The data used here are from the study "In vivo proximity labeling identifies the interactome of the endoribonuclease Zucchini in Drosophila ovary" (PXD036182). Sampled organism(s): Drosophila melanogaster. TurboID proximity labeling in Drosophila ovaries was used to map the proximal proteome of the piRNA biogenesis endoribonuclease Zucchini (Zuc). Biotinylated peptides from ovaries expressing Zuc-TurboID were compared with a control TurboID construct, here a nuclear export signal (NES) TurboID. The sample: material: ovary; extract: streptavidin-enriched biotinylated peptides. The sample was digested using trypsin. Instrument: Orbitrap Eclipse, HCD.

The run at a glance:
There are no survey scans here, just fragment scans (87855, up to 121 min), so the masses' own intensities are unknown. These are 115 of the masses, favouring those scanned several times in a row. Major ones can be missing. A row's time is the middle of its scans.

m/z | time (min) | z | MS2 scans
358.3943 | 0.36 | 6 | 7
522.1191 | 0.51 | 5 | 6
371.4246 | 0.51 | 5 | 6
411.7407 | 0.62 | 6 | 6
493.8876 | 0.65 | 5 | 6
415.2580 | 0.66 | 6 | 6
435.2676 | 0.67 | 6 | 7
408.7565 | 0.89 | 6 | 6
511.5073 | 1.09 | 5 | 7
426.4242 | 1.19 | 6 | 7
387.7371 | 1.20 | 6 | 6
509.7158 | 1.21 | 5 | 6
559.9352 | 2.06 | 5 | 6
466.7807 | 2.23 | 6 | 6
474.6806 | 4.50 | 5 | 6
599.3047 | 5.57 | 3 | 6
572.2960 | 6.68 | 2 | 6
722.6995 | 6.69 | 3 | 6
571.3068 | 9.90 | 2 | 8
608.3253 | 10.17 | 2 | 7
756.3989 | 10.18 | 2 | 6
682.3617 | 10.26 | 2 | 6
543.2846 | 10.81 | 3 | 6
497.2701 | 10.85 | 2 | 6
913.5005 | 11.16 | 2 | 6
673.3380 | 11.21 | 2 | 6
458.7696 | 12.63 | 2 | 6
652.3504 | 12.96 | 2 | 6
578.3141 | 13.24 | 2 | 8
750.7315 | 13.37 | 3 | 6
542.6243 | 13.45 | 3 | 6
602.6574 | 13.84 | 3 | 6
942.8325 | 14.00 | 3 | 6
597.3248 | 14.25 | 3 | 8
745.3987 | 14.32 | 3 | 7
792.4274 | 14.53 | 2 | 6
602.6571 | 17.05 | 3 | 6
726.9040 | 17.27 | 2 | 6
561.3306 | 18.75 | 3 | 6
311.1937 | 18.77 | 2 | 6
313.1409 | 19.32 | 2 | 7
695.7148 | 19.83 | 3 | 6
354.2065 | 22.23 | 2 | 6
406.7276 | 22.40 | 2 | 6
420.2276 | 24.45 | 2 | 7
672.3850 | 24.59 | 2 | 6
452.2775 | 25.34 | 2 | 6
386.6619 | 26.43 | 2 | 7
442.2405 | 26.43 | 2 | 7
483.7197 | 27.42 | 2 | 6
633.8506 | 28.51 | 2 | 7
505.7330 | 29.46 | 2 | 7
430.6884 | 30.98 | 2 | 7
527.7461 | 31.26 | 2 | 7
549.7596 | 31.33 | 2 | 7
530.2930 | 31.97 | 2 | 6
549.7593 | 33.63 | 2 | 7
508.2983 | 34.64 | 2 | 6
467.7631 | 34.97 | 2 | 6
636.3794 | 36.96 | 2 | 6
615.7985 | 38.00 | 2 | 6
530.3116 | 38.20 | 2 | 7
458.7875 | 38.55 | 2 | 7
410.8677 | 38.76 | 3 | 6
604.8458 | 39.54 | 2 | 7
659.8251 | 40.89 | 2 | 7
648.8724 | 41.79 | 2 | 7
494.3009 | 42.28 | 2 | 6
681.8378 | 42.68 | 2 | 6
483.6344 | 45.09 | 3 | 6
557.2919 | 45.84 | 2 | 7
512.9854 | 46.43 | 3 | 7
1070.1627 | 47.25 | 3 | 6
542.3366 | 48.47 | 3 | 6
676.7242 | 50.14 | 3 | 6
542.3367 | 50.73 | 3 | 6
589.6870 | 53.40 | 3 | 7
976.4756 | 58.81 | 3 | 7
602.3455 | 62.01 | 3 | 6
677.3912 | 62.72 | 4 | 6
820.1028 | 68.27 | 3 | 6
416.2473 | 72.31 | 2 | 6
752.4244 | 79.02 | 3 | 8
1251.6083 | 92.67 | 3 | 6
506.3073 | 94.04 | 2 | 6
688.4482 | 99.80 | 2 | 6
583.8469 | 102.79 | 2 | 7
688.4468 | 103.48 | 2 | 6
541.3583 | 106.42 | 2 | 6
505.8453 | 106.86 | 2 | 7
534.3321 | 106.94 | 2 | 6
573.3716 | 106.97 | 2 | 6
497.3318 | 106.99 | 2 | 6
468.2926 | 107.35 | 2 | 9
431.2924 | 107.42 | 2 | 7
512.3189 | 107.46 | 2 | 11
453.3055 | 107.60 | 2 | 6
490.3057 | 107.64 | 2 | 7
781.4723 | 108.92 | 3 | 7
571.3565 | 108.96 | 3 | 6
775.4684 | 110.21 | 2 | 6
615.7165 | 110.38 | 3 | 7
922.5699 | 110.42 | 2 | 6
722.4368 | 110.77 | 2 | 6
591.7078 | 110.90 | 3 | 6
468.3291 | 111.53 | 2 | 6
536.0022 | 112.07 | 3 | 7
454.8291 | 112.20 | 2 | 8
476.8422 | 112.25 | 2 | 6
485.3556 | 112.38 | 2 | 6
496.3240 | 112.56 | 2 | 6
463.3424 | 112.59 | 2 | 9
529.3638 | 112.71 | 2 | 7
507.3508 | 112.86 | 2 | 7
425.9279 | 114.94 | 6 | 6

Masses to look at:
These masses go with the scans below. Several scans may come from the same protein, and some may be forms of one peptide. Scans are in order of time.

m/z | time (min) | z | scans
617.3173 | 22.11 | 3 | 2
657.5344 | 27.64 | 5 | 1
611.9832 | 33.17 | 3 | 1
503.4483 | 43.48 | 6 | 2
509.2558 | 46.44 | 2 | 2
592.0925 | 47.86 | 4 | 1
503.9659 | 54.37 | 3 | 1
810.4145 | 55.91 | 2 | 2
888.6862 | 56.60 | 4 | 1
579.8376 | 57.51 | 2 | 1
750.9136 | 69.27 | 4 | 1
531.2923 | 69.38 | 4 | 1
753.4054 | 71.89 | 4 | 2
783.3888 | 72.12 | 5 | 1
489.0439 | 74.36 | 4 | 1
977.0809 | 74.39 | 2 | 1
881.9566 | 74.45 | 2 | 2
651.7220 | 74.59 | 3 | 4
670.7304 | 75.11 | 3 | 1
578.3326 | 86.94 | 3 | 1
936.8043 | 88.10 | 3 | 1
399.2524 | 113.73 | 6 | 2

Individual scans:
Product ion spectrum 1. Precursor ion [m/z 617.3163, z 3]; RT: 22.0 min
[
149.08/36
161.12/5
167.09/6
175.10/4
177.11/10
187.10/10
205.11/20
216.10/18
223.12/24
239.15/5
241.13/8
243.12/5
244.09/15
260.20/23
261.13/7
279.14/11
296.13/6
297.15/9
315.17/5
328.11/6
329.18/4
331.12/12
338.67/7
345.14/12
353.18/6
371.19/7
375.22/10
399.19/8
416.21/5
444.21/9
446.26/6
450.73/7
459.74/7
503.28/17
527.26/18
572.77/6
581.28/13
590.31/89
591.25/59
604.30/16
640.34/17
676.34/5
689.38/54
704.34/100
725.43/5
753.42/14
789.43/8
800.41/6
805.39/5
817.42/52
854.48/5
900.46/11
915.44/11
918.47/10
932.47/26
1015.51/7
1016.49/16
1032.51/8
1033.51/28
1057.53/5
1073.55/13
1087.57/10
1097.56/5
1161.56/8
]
Sequence: ARM(+15.99)TDIITNEVSGADLK, high, 99%
Protein: Small ribosomal subunit protein eS1 (RpS3A, P55830)
Annotated peaks:
y2 +LK 260.20
y3 +D 375.22
y4 +A 446.26
y5 +G 503.28
y6 +S 590.31
y7 +V 689.38
y9 +NE 932.47
y10 +T 1033.51
b5 591.25
b5++ 296.13
b6 +I 704.34
b7 +I 817.42
b8 +T 918.47
b8++ 459.74
b9 +N 1032.51
b10 +E 1161.56
b10++ 581.28
y8-H2O 800.41
y9-NH3 915.44
y10-H2O 1015.51
y10-NH3 1016.49
b5-CH4SO 527.26
b6-CH4SO 640.34
b7-CH4SO 753.42
b8-CH4SO 854.48
b8-H2O 900.46
b8-H2O++ 450.73
b10-CH4SO 1097.56
b10-NH3++ 572.77
a6 676.34
a7 789.43
internal-TN 216.10
internal-NE 244.09
internal-VSGA 315.17
internal-ITN 329.18
internal-SGAD 331.12
internal-TNE 345.14
internal-TNEV 444.21

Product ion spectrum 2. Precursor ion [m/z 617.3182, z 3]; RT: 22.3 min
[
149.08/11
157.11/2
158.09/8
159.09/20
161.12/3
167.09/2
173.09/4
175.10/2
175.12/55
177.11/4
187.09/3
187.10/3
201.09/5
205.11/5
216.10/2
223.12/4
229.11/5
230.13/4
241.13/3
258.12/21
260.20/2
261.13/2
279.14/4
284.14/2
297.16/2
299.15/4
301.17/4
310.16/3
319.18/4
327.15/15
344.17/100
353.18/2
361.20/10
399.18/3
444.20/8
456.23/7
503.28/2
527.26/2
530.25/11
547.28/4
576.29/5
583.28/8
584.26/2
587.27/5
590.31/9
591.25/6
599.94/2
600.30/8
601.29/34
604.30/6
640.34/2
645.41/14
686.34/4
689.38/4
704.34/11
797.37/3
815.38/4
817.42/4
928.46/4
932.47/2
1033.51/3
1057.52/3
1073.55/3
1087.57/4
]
Same precursor as scan 1 and at about the same time. The peaks in common include scan 1's b6, b7, y2, y5, y6, y7, y9 and y10.
Sequence: ARM(+15.99)TDIITNEVSGADLK, fairly high, 90%
Protein: Small ribosomal subunit protein eS1 (RpS3A, P55830)
Annotated peaks:
y2 +LK 260.20
y5 +GAD 503.28
y6 +S 590.31
y7 +V 689.38
y9 +NE 932.47
y10 +T 1033.51
b5 591.25
b6 +I 704.34
b7 +I 817.42
b5-CH4SO 527.26
b6-CH4SO 640.34

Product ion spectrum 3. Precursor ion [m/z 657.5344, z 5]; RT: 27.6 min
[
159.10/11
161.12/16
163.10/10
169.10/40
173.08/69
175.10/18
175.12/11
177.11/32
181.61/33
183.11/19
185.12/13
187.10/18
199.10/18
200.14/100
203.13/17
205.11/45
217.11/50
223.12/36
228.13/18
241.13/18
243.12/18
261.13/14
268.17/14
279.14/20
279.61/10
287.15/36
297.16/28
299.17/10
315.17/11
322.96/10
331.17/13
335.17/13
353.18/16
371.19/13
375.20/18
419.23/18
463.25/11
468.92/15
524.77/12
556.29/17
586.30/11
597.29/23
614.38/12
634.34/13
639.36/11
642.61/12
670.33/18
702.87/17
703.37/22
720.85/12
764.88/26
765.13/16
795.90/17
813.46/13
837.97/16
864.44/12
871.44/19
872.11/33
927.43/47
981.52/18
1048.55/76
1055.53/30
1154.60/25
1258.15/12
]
Sequence: NLGSGDKPDYFQC(+57.02)KAVVHIVKQENAFYR, fairly high, 90%
Protein: Replication protein A 70 kDa DNA-binding subunit (RPA1, Q24492)
Annotated peaks:
y1 +R 175.12
y4 +AFY 556.29
y5 +N 670.33
y7 +QE 927.43
y8 +K 1055.53
y9 +V 1154.60
y10++ +I 634.34
y11++ +H 702.87
y11+++ 468.92
y16++ 981.52
y21+++ 871.44
b2 +NL 228.13
b23+++ 872.11
a2 200.14
internal-LGSG 315.17
y11++ iso1 703.37

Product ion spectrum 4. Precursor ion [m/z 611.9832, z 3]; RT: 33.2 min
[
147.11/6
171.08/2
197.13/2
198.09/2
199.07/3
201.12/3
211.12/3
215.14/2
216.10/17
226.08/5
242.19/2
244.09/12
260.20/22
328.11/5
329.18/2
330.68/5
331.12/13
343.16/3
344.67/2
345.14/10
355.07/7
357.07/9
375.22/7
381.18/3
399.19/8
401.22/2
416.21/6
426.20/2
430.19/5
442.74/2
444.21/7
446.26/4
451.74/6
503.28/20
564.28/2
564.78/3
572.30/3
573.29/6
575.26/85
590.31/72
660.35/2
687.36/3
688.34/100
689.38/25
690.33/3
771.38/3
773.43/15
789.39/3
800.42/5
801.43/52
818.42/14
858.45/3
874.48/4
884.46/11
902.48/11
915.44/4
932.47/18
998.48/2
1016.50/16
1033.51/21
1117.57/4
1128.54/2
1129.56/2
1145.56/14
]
Compared with scan 1, this peptide measures about 16.00 Da lighter. Recurring here: that scan's y2, y3, y4, y5, y6, y7, y9 and y10. Moved by the same mass, divided by the ion's charge: that scan's b5 to 575.26, b6 to 688.34, b7 to 801.43, b8 to 902.48, b8++ to 451.74.
Sequence: ARMTDIITNEVSGADLK, high, 99%
Protein: Small ribosomal subunit protein eS1 (RpS3A, P55830)
Annotated peaks:
y1 +K 147.11
y2 +L 260.20
y3 +D 375.22
y4 +A 446.26
y5 +G 503.28
y6 +S 590.31
y7 +V 689.38
y8 +E 818.42
y9 +N 932.47
y10 +T 1033.51
b5 575.26
b6 +I 688.34
b6++ 344.67
b7 +I 801.43
b7++ 401.22
b8 +T 902.48
b8++ 451.74
b10 +NE 1145.56
b10++ 573.29
y2-H2O 242.19
y6-H2O 572.30
y8-H2O 800.42
y9-NH3 915.44
b2-NH3 211.12
b8-H2O 884.46
b8-H2O++ 442.74
b10-NH3 1128.54
b10-H2O++ 564.28
b10-NH3++ 564.78
a6 660.35
a7 773.43
a8 874.48
a10 1117.57
internal-IT-H2O 197.13
internal-TN-H2O 198.09
internal-IT 215.14
internal-TN 216.10
internal-NE-H2O 226.08
internal-NE 244.09
internal-ITN 329.18
internal-SGAD 331.12
internal-NEV 343.16
internal-TNE 345.14
internal-NEVS 430.19
internal-TNEV 444.21

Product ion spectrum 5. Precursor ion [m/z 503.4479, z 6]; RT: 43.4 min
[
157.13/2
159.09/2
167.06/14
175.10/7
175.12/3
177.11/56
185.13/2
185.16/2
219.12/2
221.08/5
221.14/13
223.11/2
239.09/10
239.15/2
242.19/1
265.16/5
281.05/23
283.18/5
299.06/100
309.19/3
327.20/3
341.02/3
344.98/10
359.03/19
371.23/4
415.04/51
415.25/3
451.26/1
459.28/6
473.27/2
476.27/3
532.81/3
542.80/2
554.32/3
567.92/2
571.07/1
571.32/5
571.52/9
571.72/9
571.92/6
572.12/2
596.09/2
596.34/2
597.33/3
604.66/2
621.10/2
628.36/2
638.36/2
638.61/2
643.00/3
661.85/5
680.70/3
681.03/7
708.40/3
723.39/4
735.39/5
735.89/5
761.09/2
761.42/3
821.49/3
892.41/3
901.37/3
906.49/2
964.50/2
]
Sequence: no peptide assigned

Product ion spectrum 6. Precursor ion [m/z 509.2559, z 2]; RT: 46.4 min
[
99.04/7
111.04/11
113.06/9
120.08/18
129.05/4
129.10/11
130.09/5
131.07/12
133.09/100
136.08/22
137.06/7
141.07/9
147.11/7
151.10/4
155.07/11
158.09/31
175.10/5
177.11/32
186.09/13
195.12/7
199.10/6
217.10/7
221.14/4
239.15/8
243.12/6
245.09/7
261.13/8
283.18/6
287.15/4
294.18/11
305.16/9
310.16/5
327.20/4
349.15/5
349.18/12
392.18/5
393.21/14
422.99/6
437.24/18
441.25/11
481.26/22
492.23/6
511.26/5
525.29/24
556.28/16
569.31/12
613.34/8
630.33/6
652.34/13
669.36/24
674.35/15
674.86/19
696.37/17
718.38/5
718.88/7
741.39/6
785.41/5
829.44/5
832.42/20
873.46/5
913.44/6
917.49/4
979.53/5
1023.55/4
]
Sequence: NAYLDFFK, high, 99%
Protein: Alanine--tRNA ligase, cytoplasmic (AlaRS, Q9VLM8)
Annotated peaks:
y1 +K 147.11
y2 +F 294.18
y3 +F 441.25
y4 +D 556.28
y5 +L 669.36
y6 +Y 832.42
b2 +NA 186.09
b3 +Y 349.15
y1-H2O 129.10
y1-NH3 130.09
a2 158.09
internal-YLD 392.18
immonium F 120.08
immonium Y 136.08

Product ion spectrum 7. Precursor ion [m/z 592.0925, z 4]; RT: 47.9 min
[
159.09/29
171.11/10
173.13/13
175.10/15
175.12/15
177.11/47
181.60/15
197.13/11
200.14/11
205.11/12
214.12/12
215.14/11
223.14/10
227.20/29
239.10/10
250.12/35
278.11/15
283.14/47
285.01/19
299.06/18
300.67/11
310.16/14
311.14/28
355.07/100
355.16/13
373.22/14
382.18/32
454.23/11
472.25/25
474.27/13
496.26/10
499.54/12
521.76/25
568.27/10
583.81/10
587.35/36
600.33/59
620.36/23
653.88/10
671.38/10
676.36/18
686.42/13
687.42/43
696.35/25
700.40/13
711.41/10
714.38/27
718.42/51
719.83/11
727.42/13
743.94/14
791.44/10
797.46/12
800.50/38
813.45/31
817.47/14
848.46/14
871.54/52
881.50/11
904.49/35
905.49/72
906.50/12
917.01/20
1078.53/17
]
Sequence: DGAGKRVLIISELTVVNPGAEVK, fairly high, 90%
Protein: Replication protein A 70 kDa DNA-binding subunit (RPA1, Q24492)
Annotated peaks:
y6 600.33
y6++ 300.67
y7 +N 714.38
y8 +V 813.45
b8 797.46
b12++ 620.36
b14++ +LT 727.42
b14-H2O++ 718.42
Likely interfering peptide: YFALVLTPTR, 2+, precursor 590.84. Ions: y1 175.12, b2 311.14, y3 373.22, b3 382.18, y4 474.27, y5 587.35, y6 686.42

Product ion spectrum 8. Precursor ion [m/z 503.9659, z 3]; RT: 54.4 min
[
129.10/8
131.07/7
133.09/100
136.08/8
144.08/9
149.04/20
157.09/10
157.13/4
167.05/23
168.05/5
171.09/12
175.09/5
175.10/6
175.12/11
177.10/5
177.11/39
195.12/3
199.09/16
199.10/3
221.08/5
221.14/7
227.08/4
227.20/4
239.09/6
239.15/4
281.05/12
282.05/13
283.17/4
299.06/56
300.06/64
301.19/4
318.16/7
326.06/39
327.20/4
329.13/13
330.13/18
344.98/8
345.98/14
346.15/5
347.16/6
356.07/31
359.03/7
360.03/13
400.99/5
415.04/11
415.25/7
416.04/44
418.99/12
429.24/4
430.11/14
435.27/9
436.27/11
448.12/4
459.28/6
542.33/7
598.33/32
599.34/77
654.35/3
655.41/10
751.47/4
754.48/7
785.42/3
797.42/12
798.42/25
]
Sequence: ALAC(+57.02)LQVVLLQGPK, fairly high, 90%
Protein: Uncharacterized protein (Dmel\CG4554, Q9W246)
Annotated peaks:
y3 +GPK 301.19
y4 +Q 429.24
y5 +L 542.33
y6 +L 655.41
y7 +V 754.48
y1-H2O 129.10
y3-H2O 283.17
a2 157.13

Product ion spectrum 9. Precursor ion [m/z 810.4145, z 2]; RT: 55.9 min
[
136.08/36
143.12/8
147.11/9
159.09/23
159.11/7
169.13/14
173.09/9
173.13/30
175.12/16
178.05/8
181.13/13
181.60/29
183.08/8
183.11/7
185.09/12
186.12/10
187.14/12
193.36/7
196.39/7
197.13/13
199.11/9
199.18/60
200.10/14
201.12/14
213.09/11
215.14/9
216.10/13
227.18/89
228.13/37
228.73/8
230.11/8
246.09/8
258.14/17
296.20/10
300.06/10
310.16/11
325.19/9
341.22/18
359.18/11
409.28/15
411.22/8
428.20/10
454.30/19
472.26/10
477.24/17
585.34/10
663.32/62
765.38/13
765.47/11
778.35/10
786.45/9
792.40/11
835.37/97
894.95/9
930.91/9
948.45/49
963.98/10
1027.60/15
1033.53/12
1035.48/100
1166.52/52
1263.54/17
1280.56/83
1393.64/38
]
Sequence: LLINMSIGDWTSNR, high, 99%
Protein: Replication protein A 70 kDa DNA-binding subunit (RPA1, Q24492)
Annotated peaks:
y1 +R 175.12
y4 +TSN 477.24
y5 +W 663.32
y6 +D 778.35
y7 +G 835.37
y8 +I 948.45
y9 +S 1035.48
y10 +M 1166.52
y11 +N 1280.56
y12 +I 1393.64
b2 +LL 227.18
b4 +IN 454.30
b5 +M 585.34
y11-NH3 1263.54
a2 199.18
internal-SI-CO 173.13
internal-SI-H2O 183.11
internal-SI 201.12
internal-IN 228.13
internal-NM 246.09
internal-SIG 258.14
internal-LIN 341.22
internal-INM 359.18
internal-LINM 472.26
immonium W 159.09

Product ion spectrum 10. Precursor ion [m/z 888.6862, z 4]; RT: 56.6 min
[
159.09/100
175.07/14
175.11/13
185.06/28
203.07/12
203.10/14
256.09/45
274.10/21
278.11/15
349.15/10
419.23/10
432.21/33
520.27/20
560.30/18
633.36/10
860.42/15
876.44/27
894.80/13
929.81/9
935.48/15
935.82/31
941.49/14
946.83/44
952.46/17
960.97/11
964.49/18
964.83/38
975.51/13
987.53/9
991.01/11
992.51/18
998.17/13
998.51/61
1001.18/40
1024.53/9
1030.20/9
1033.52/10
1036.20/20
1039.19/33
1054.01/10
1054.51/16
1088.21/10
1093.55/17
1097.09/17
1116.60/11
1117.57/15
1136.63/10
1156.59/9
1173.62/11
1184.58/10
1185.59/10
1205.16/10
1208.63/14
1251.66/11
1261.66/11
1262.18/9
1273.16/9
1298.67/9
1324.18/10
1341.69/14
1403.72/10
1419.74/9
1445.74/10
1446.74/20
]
Sequence: DSAYNYGVC(+57.02)NSKIVALRFENQFVNEITSGQK, fairly high, 90%
Protein: Alanine--tRNA ligase, cytoplasmic (AlaRS, Q9VLM8)
Annotated peaks:
y4 419.23
y5 +T 520.27
y6 +I 633.36
y8 +NE 876.44
y9 +V 975.51
y17++ 991.01
y19++ +IV 1097.09
y23++ 1341.69
y23+++ 894.80
y25++ +GV 1419.74
y25+++ 946.83
y26+++ +Y 1001.18
y27+++ +N 1039.19
y28+++ +Y 1093.55
b2 +DS 203.07
b3 +A 274.10
b2-H2O 185.06
b3-H2O 256.09
a2 175.07
precursor+++ 1184.58
internal-AYN 349.15

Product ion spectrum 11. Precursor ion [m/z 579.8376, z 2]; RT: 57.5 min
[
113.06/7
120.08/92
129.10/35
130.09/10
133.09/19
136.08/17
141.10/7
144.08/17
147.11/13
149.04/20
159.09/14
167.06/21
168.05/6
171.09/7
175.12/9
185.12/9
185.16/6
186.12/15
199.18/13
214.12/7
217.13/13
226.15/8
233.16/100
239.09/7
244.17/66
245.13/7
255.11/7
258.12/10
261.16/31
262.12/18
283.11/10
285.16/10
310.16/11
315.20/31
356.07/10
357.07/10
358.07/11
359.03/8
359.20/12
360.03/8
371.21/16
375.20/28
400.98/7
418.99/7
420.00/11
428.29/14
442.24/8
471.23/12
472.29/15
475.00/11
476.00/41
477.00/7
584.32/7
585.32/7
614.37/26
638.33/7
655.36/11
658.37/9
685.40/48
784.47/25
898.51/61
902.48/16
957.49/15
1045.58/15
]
Sequence: LFNVAWLAPK, high, 99%
Protein: Phosphatidylinositol glycan anchor biosynthesis class T (PIG-T, Q9W3G0)
Annotated peaks:
y1 +K 147.11
y2 +P 244.17
y3 +A 315.20
y4 +L 428.29
y5 +W 614.37
y6 +A 685.40
y7 +V 784.47
y8 +N 898.51
y9 +F 1045.58
b2 +LF 261.16
b3 +N 375.20
y1-H2O 129.10
y1-NH3 130.09
y2-H2O 226.15
a2 233.16
internal-NV-CO 186.12
internal-NV 214.12
internal-AW 258.12
internal-FN 262.12
internal-NVA 285.16
internal-AWL 371.21
internal-AWLA 442.24
internal-NVAW 471.23
immonium F 120.08
immonium W 159.09

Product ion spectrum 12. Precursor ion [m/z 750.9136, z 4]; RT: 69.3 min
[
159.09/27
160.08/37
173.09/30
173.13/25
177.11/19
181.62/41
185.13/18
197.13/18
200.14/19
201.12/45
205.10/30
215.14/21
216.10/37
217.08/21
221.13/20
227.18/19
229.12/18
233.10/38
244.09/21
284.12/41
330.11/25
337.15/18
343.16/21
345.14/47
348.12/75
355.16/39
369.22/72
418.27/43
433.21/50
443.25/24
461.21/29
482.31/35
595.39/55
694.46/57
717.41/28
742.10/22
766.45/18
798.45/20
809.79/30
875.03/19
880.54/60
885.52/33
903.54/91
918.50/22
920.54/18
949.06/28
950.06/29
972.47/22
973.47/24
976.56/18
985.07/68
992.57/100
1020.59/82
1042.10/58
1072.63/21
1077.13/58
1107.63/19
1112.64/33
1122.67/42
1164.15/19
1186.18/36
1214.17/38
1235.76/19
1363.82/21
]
Sequence: MTDIITNEVSGADLKQLVNKLALDSIAK, fairly high, 90%
Protein: Small ribosomal subunit protein eS1 (RpS3A, P55830)
Annotated peaks:
y4 418.27
y7 +ALD 717.41
y10 +NKL 1072.63
y17++ 920.54
y18++ +G 949.06
y19++ +S 992.57
y20++ +V 1042.10
y23++ +TNE 1214.17
y23+++ 809.79
b2 +MT 233.10
b3 +D 348.12
b4 +I 461.21
y2-H2O 200.14
y2-NH3 201.12
b3-H2O 330.11
a2 205.10
a4 433.21
internal-SGA 216.10
internal-GAD 244.09
internal-NEV 343.16
internal-TNE 345.14
internal-TDII 443.25
Likely interfering peptide: EATAC(+57.02)TFALAYGSAVKQINKWVLLPPR, 4+, precursor 751.91. Ions: y3 369.22, y4 482.31, y5 595.39, y6 694.46, y7 880.54, y9 1122.67, y10 1235.76, y11 1363.82

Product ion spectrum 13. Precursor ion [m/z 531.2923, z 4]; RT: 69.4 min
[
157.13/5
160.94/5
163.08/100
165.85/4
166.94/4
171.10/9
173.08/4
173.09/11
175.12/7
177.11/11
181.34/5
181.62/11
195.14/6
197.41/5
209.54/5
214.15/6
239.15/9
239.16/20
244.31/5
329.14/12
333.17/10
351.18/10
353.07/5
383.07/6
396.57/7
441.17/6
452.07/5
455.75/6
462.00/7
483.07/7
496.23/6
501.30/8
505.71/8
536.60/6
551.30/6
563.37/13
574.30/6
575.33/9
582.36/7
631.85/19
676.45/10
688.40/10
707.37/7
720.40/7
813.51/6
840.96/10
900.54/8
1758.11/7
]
Sequence: AEQIFSALNFTSHIFKLR, high, 99%
Protein: Replication protein A 70 kDa DNA-binding subunit (RPA1, Q24492)
Annotated peaks:
y1 +R 175.12
y4 +FKL 563.37
y5 +I 676.45
y6 +H 813.51
y7 +S 900.54
y8++ +T 501.30
y10++ +NF 631.85
y11++ +L 688.40
y14++ +FSA 840.96
b3 +AEQ 329.14
a2 173.09

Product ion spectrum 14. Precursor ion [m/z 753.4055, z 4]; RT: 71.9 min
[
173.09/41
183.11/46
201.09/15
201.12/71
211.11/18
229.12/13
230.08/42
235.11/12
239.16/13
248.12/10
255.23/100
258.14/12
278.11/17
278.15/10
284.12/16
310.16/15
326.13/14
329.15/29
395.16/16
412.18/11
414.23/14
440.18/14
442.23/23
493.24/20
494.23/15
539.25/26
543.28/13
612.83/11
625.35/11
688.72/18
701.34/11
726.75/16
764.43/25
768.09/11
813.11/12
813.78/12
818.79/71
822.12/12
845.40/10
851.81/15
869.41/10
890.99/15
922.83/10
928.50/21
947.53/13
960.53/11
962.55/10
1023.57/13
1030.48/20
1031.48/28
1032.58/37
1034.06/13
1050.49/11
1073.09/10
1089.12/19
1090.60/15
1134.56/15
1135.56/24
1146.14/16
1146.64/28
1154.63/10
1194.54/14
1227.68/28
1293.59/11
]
Sequence: EVDNVYNLGLILFRDQVVRYSEIQK, fairly high, 90%
Protein: Cullin 3, isoform F (Cul3, Q8IP45)
Annotated peaks:
y10++ 625.35
y14++ 890.99
y15++ +I 947.53
y17++ +GL 1032.58
y17+++ 688.72
y18++ +L 1089.12
y19++ +N 1146.14
y19+++ 764.43
y20++ +Y 1227.68
y20+++ 818.79
y21+++ +V 851.81
b2 +EV 229.12
y2-NH3 258.14
y17-H2O++ 1023.57
b2-H2O 211.11
b3-H2O 326.13
b4-H2O 440.18
b5-H2O 539.25
a2 201.12
internal-VDN 329.15
internal-DQVV 442.23
y19++ iso1 1146.64

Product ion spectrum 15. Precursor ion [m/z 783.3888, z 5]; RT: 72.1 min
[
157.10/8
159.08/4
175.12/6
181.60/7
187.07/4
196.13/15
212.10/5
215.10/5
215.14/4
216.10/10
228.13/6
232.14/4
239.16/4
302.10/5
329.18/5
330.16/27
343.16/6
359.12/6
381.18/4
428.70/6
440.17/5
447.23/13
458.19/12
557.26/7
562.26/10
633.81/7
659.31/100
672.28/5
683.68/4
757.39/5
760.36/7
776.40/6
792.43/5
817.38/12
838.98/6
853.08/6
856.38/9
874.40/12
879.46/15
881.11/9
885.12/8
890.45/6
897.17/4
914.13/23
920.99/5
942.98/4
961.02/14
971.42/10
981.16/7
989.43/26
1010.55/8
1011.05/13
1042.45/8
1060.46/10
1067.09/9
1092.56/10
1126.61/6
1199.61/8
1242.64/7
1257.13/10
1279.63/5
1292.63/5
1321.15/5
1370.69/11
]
Sequence: VGADDVDGIDMAYRVLADHARTITIALADGGTPDNTGR, fairly high, 90%
Protein: Alanine--tRNA ligase, cytoplasmic (AlaRS, Q9VLM8)
Annotated peaks:
y1 +R 175.12
y2 +G 232.14
y4 +NT 447.23
y5 +D 562.26
y6 +P 659.31
y6++ 330.16
y7 +T 760.36
y8 +G 817.38
y9 +G 874.40
y10 +D 989.43
y11 +A 1060.46
b2 +VG 157.10
b3 +A 228.13
b4 +D 343.16
b5 +D 458.19
b6 +V 557.26
b7 +D 672.28
b25+++ 890.45
b26++ +A 1370.69
b26+++ 914.13
y9-H2O 856.38
y9-H2O++ 428.70
y10-H2O 971.42
y11-H2O 1042.45
b5-H2O 440.17
internal-GT 159.08
internal-AD 187.07
internal-DV 215.10
internal-TI 215.14
internal-NT 216.10
internal-ADD 302.10
internal-GADD 359.12

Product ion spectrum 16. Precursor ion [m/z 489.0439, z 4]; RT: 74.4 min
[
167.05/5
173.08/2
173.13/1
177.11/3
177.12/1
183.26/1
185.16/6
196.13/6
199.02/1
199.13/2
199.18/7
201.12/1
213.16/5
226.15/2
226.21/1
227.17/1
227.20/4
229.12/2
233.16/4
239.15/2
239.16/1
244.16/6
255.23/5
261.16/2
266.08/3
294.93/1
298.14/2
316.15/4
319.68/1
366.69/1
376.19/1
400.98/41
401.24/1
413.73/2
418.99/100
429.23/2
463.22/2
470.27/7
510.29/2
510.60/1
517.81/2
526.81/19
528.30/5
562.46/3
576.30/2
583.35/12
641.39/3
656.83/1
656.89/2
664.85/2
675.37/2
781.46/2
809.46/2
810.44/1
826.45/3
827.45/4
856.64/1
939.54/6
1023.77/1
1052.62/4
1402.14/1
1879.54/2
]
Sequence: LVLSDLFIIINRPNTPK, high, 99%
Protein: Transportin-1 (Tnpo, Q86PD5)
Annotated peaks:
y2 +PK 244.16
y7 826.45
y7++ 413.73
y8 +I 939.54
y8++ 470.27
y9 +I 1052.62
y9++ 526.81
y10++ +I 583.35
y11++ +F 656.89
b2 +LV 213.16
b5 +LSD 528.30
b6 +L 641.39
y2-H2O 226.15
y9-H2O++ 517.81
b5-H2O 510.29
a2 185.16
internal-LSD-H2O 298.14
internal-LSD 316.15
internal-DLF 376.19
internal-LSDL 429.23
internal-SDLF 463.22
y7 iso1 827.45

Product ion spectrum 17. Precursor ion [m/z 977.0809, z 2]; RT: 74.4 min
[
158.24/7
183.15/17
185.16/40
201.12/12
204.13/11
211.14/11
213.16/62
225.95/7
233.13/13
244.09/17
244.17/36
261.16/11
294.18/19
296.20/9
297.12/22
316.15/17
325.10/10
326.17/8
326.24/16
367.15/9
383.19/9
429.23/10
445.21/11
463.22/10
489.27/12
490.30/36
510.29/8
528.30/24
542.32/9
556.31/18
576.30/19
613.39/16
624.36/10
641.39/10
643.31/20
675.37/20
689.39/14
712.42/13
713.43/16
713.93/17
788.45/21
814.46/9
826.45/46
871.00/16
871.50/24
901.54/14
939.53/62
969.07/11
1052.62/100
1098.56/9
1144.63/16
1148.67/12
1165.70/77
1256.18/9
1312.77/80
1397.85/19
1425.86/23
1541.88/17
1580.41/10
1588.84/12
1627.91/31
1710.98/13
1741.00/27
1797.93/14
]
Same neutral mass as scan 16, in a different charge state and at about the same time. Shared peaks include scan 16's b2, b5, b6, y2, y7, y8 and y9.
Sequence: LVLSDLFIIINRPNTPK, high, 99%
Protein: Transportin-1 (Tnpo, Q86PD5)
Annotated peaks:
y2 +PK 244.17
y5 +PNT 556.31
y7 +NR 826.45
y8 +I 939.53
y9 +I 1052.62
y10 +I 1165.70
y11 +F 1312.77
y12 +L 1425.86
y12++ 713.43
y14 +SD 1627.91
y14++ 814.46
y15 +L 1741.00
y15++ 871.00
b2 +LV 213.16
b3 +L 326.24
b5 +SD 528.30
b6 +L 641.39
b7 +F 788.45
b8 +I 901.54
b12 1397.85
y10-NH3 1148.67
b5-H2O 510.29
a2 185.16
a6 613.39
internal-LS 201.12
internal-LF 261.16
internal-LSD 316.15
internal-LSDL 429.23
internal-SDLF 463.22
internal-DLFI 489.27
y12++ iso1 713.93
y15++ iso1 871.50

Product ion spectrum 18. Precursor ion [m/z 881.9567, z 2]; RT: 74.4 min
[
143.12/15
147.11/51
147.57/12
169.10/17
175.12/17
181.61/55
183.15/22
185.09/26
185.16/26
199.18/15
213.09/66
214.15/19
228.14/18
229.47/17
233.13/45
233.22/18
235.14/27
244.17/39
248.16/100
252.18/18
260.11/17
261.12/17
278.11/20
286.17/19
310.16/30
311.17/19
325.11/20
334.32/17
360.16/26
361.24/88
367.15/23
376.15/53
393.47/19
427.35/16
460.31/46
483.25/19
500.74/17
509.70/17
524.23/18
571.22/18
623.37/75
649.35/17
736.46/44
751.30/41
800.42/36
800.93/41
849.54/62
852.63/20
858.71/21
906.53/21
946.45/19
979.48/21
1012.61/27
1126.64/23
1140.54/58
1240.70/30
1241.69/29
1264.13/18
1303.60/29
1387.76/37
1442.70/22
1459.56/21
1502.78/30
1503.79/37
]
Sequence: YPDFNNYLIYVLTK, high, 99%
Protein: Transportin-1 (Tnpo, Q86PD5)
Annotated peaks:
y1 +K 147.11
y2 +T 248.16
y3 +L 361.24
y4 +V 460.31
y5 +Y 623.37
y6 +I 736.46
y7 +L 849.54
y8 +Y 1012.61
y9 +N 1126.64
y10 +N 1240.70
y11 +F 1387.76
y12 +D 1502.78
y13++ +P 800.42
b2 +YP 261.12
b3 +D 376.15
b6 +FNN 751.30
b9 +YLI 1140.54
b10 +Y 1303.60
a2 233.13
internal-PD-CO 185.09
internal-PD 213.09
internal-NY 278.11
internal-PDF 360.16
y13++ iso1 800.93
y12 iso1 1503.79

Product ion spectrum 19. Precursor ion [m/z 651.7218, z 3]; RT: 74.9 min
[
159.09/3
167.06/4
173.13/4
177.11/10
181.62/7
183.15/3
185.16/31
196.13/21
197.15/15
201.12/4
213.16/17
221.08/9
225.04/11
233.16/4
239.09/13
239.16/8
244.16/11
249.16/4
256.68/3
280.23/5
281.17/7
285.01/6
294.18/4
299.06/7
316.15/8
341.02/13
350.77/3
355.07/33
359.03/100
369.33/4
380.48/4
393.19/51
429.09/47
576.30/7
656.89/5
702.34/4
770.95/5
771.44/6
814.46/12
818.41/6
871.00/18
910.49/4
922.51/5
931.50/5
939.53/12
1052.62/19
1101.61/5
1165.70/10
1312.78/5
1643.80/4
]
The same neutral mass as scan 16, in a different charge state. The peaks in common include scan 16's b2, y2, y8, y9 and y11++.
Sequence: LVLSDLFIIINRPNTPK, high, 99%
Protein: Transportin-1 (Tnpo, Q86PD5)
Annotated peaks:
y2 +PK 244.16
y8 939.53
y9 +I 1052.62
y10 +I 1165.70
y11 +F 1312.78
y11++ 656.89
y13++ +DL 770.95
y14++ +S 814.46
y15++ +L 871.00
b2 +LV 213.16
y8-NH3 922.51
a2 185.16
internal-LSD 316.15
y13++ iso1 771.44

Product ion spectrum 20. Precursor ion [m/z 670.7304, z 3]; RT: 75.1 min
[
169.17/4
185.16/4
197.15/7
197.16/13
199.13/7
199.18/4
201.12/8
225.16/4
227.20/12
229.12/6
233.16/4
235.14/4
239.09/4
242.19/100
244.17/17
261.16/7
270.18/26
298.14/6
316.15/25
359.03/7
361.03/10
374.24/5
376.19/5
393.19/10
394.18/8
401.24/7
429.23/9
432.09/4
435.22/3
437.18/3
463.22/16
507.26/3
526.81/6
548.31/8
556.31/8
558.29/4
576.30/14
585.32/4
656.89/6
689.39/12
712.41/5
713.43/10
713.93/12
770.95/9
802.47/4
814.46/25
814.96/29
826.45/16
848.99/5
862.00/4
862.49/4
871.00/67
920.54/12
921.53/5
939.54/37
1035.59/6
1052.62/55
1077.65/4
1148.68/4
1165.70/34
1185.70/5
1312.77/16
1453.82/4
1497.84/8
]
Relative to scan 17, the neutral mass is about 57.02 Da heavier. Recurring here: scan 17's y7, y8, y9, y10, y11, y12++, y14++ and y15++. Moved by the same mass: scan 17's b2 to 270.18, b5 to 585.32.
Sequence: (+57.02)-LVLSDLFIIINRPNTPK, medium, 80%
Protein: Transportin-1 (Tnpo, Q86PD5), if the peptide is right
Annotated peaks:
y2 +PK 244.17
y5 +PNT 556.31
y6 +R 712.41
y7 +N 826.45
y8 +I 939.54
y9 +I 1052.62
y9++ 526.81
y10 +I 1165.70
y11 +F 1312.77
y11++ 656.89
y12++ +L 713.43
y13++ +D 770.95
y14++ +S 814.46
y15++ +L 871.00
y16++ +V 920.54
b2 +(+57.02)-LV 270.18
b5 +LSD 585.32
y8-H2O 921.53
y9-NH3 1035.59
y10-NH3 1148.68
y15-H2O++ 862.00
y15-NH3++ 862.49
a2 242.19
internal-LS 201.12
internal-DL 229.12
internal-LF-CO 233.16
internal-LF 261.16
internal-LSD-H2O 298.14
internal-LSD 316.15
internal-LFI 374.24
internal-DLF 376.19
internal-LSDL 429.23
internal-SDLF 463.22
y12++ iso1 713.93
y14++ iso1 814.96

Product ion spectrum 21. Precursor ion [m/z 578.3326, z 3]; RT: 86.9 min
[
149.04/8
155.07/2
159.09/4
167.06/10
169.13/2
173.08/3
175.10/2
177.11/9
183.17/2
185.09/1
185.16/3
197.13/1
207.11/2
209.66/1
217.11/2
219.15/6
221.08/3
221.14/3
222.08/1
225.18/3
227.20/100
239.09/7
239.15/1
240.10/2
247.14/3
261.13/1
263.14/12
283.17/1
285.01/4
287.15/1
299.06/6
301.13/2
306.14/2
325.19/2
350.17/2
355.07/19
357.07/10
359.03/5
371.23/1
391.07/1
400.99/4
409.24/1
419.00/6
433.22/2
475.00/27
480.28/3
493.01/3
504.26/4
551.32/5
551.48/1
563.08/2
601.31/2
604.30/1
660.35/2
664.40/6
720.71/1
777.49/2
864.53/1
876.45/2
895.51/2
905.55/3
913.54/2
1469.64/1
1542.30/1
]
Sequence: FVWAPVQQLLAAYVK, fairly high, 90%
Protein: Uncharacterized protein (Dmel\CG4554, Q9W246)
Annotated peaks:
y3 +YVK 409.24
y4 +A 480.28
y5 +A 551.32
y6 +L 664.40
y7 +L 777.49
y8 +Q 905.55
b2 +FV 247.14
b3 +W 433.22
b4 +A 504.26
b5 +P 601.31
a2 219.15
immonium W 159.09

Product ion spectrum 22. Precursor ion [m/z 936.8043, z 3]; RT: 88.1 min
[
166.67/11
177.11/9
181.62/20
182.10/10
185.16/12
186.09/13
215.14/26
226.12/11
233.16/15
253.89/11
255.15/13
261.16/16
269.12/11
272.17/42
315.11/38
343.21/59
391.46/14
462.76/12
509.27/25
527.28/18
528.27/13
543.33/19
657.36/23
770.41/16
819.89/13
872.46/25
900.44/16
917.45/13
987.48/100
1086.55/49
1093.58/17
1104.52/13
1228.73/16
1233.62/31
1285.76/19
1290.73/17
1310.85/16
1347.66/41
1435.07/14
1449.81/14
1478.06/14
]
Sequence: ELANVFSGVLC(+57.02)ASLNFVDNTNSIAPR, fairly high, 90%
Protein: Phosphatidylinositol glycan anchor biosynthesis class T (PIG-T, Q9W3G0)
Annotated peaks:
y2 +PR 272.17
y3 +A 343.21
y5 +SI 543.33
y6 +N 657.36
y8 +NT 872.46
y9 +D 987.48
y10 +V 1086.55
y11 +F 1233.62
y12 +N 1347.66
b5 527.28
y2-NH3 255.15
b5-H2O 509.27
b9-NH3 900.44
a2 215.14
internal-AN 186.09

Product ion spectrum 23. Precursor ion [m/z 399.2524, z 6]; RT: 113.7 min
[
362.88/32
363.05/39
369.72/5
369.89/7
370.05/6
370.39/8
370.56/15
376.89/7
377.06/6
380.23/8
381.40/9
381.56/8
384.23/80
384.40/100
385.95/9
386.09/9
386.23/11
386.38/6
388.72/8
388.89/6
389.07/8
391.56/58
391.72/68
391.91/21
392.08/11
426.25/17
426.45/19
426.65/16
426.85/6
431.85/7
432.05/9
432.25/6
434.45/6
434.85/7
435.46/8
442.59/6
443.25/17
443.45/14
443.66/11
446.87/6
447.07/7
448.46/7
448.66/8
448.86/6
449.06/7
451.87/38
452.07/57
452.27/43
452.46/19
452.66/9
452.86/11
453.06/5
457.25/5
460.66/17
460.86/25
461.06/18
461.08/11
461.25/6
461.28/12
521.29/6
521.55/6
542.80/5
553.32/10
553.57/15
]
Sequence: unidentified

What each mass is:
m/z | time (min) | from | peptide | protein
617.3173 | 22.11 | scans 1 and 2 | ARM(+15.99)TDIITNEVSGADLK | RpS3A
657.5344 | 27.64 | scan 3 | NLGSGDKPDYFQC(+57.02)KAVVHIVKQENAFYR | RPA1
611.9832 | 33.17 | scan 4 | ARMTDIITNEVSGADLK | RpS3A
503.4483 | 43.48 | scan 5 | unknown | -
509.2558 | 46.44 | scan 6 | NAYLDFFK | AlaRS
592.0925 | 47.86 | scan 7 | DGAGKRVLIISELTVVNPGAEVK | RPA1
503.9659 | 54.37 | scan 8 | ALAC(+57.02)LQVVLLQGPK | Uncharacterized protein (Q9W246)
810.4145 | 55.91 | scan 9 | LLINMSIGDWTSNR | RPA1
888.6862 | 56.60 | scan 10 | DSAYNYGVC(+57.02)NSKIVALRFENQFVNEITSGQK | AlaRS
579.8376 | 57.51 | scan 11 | LFNVAWLAPK | PIG-T
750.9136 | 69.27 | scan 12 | MTDIITNEVSGADLKQLVNKLALDSIAK | RpS3A
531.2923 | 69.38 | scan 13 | AEQIFSALNFTSHIFKLR | RPA1
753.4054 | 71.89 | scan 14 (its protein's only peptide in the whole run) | EVDNVYNLGLILFRDQVVRYSEIQK | Cul3 (rests on one peptide)
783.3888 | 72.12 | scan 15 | VGADDVDGIDMAYRVLADHARTITIALADGGTPDNTGR | AlaRS
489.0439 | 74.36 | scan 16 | LVLSDLFIIINRPNTPK | Tnpo
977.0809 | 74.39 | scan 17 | LVLSDLFIIINRPNTPK | Tnpo
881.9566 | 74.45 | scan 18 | YPDFNNYLIYVLTK | Tnpo
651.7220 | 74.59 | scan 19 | LVLSDLFIIINRPNTPK | Tnpo
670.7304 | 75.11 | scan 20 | (+57.02)-LVLSDLFIIINRPNTPK (uncertain) | Tnpo, if the peptide is right
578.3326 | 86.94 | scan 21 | FVWAPVQQLLAAYVK | Uncharacterized protein (Q9W246)
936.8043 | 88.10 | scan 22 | ELANVFSGVLC(+57.02)ASLNFVDNTNSIAPR | PIG-T
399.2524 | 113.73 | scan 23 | unknown | -

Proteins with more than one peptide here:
- Scans 1, 2, 4 and 12: 2 peptides of Small ribosomal subunit protein eS1 (RpS3A, P55830). These scans cover residues 169-198 of its 268 residues.
- Scans 3, 7, 9 and 13: 4 peptides of Replication protein A 70 kDa DNA-binding subunit (RPA1, Q24492). These scans cover residues 90-112, 435-462, 497-510 and 541-558 of its 603 residues.
- Scans 6, 10 and 15: 3 peptides of Alanine--tRNA ligase, cytoplasmic (AlaRS, Q9VLM8). These scans cover residues 11-18, 282-319 and 496-526 of its 966 residues.
- Scans 8 and 21: 2 peptides of Uncharacterized protein (Dmel\CG4554, Q9W246). These scans cover residues 557-570 and 674-688 of its 2733 residues.
- Scans 11 and 22: 2 peptides of Phosphatidylinositol glycan anchor biosynthesis class T (PIG-T, Q9W3G0). These scans cover residues 128-153 and 326-335 of its 633 residues.
- Scans 16, 17, 18 and 19: 2 peptides of Transportin-1 (Tnpo, Q86PD5). These scans cover residues 41-54 and 752-768 of its 893 residues. Scan 20 may belong here too.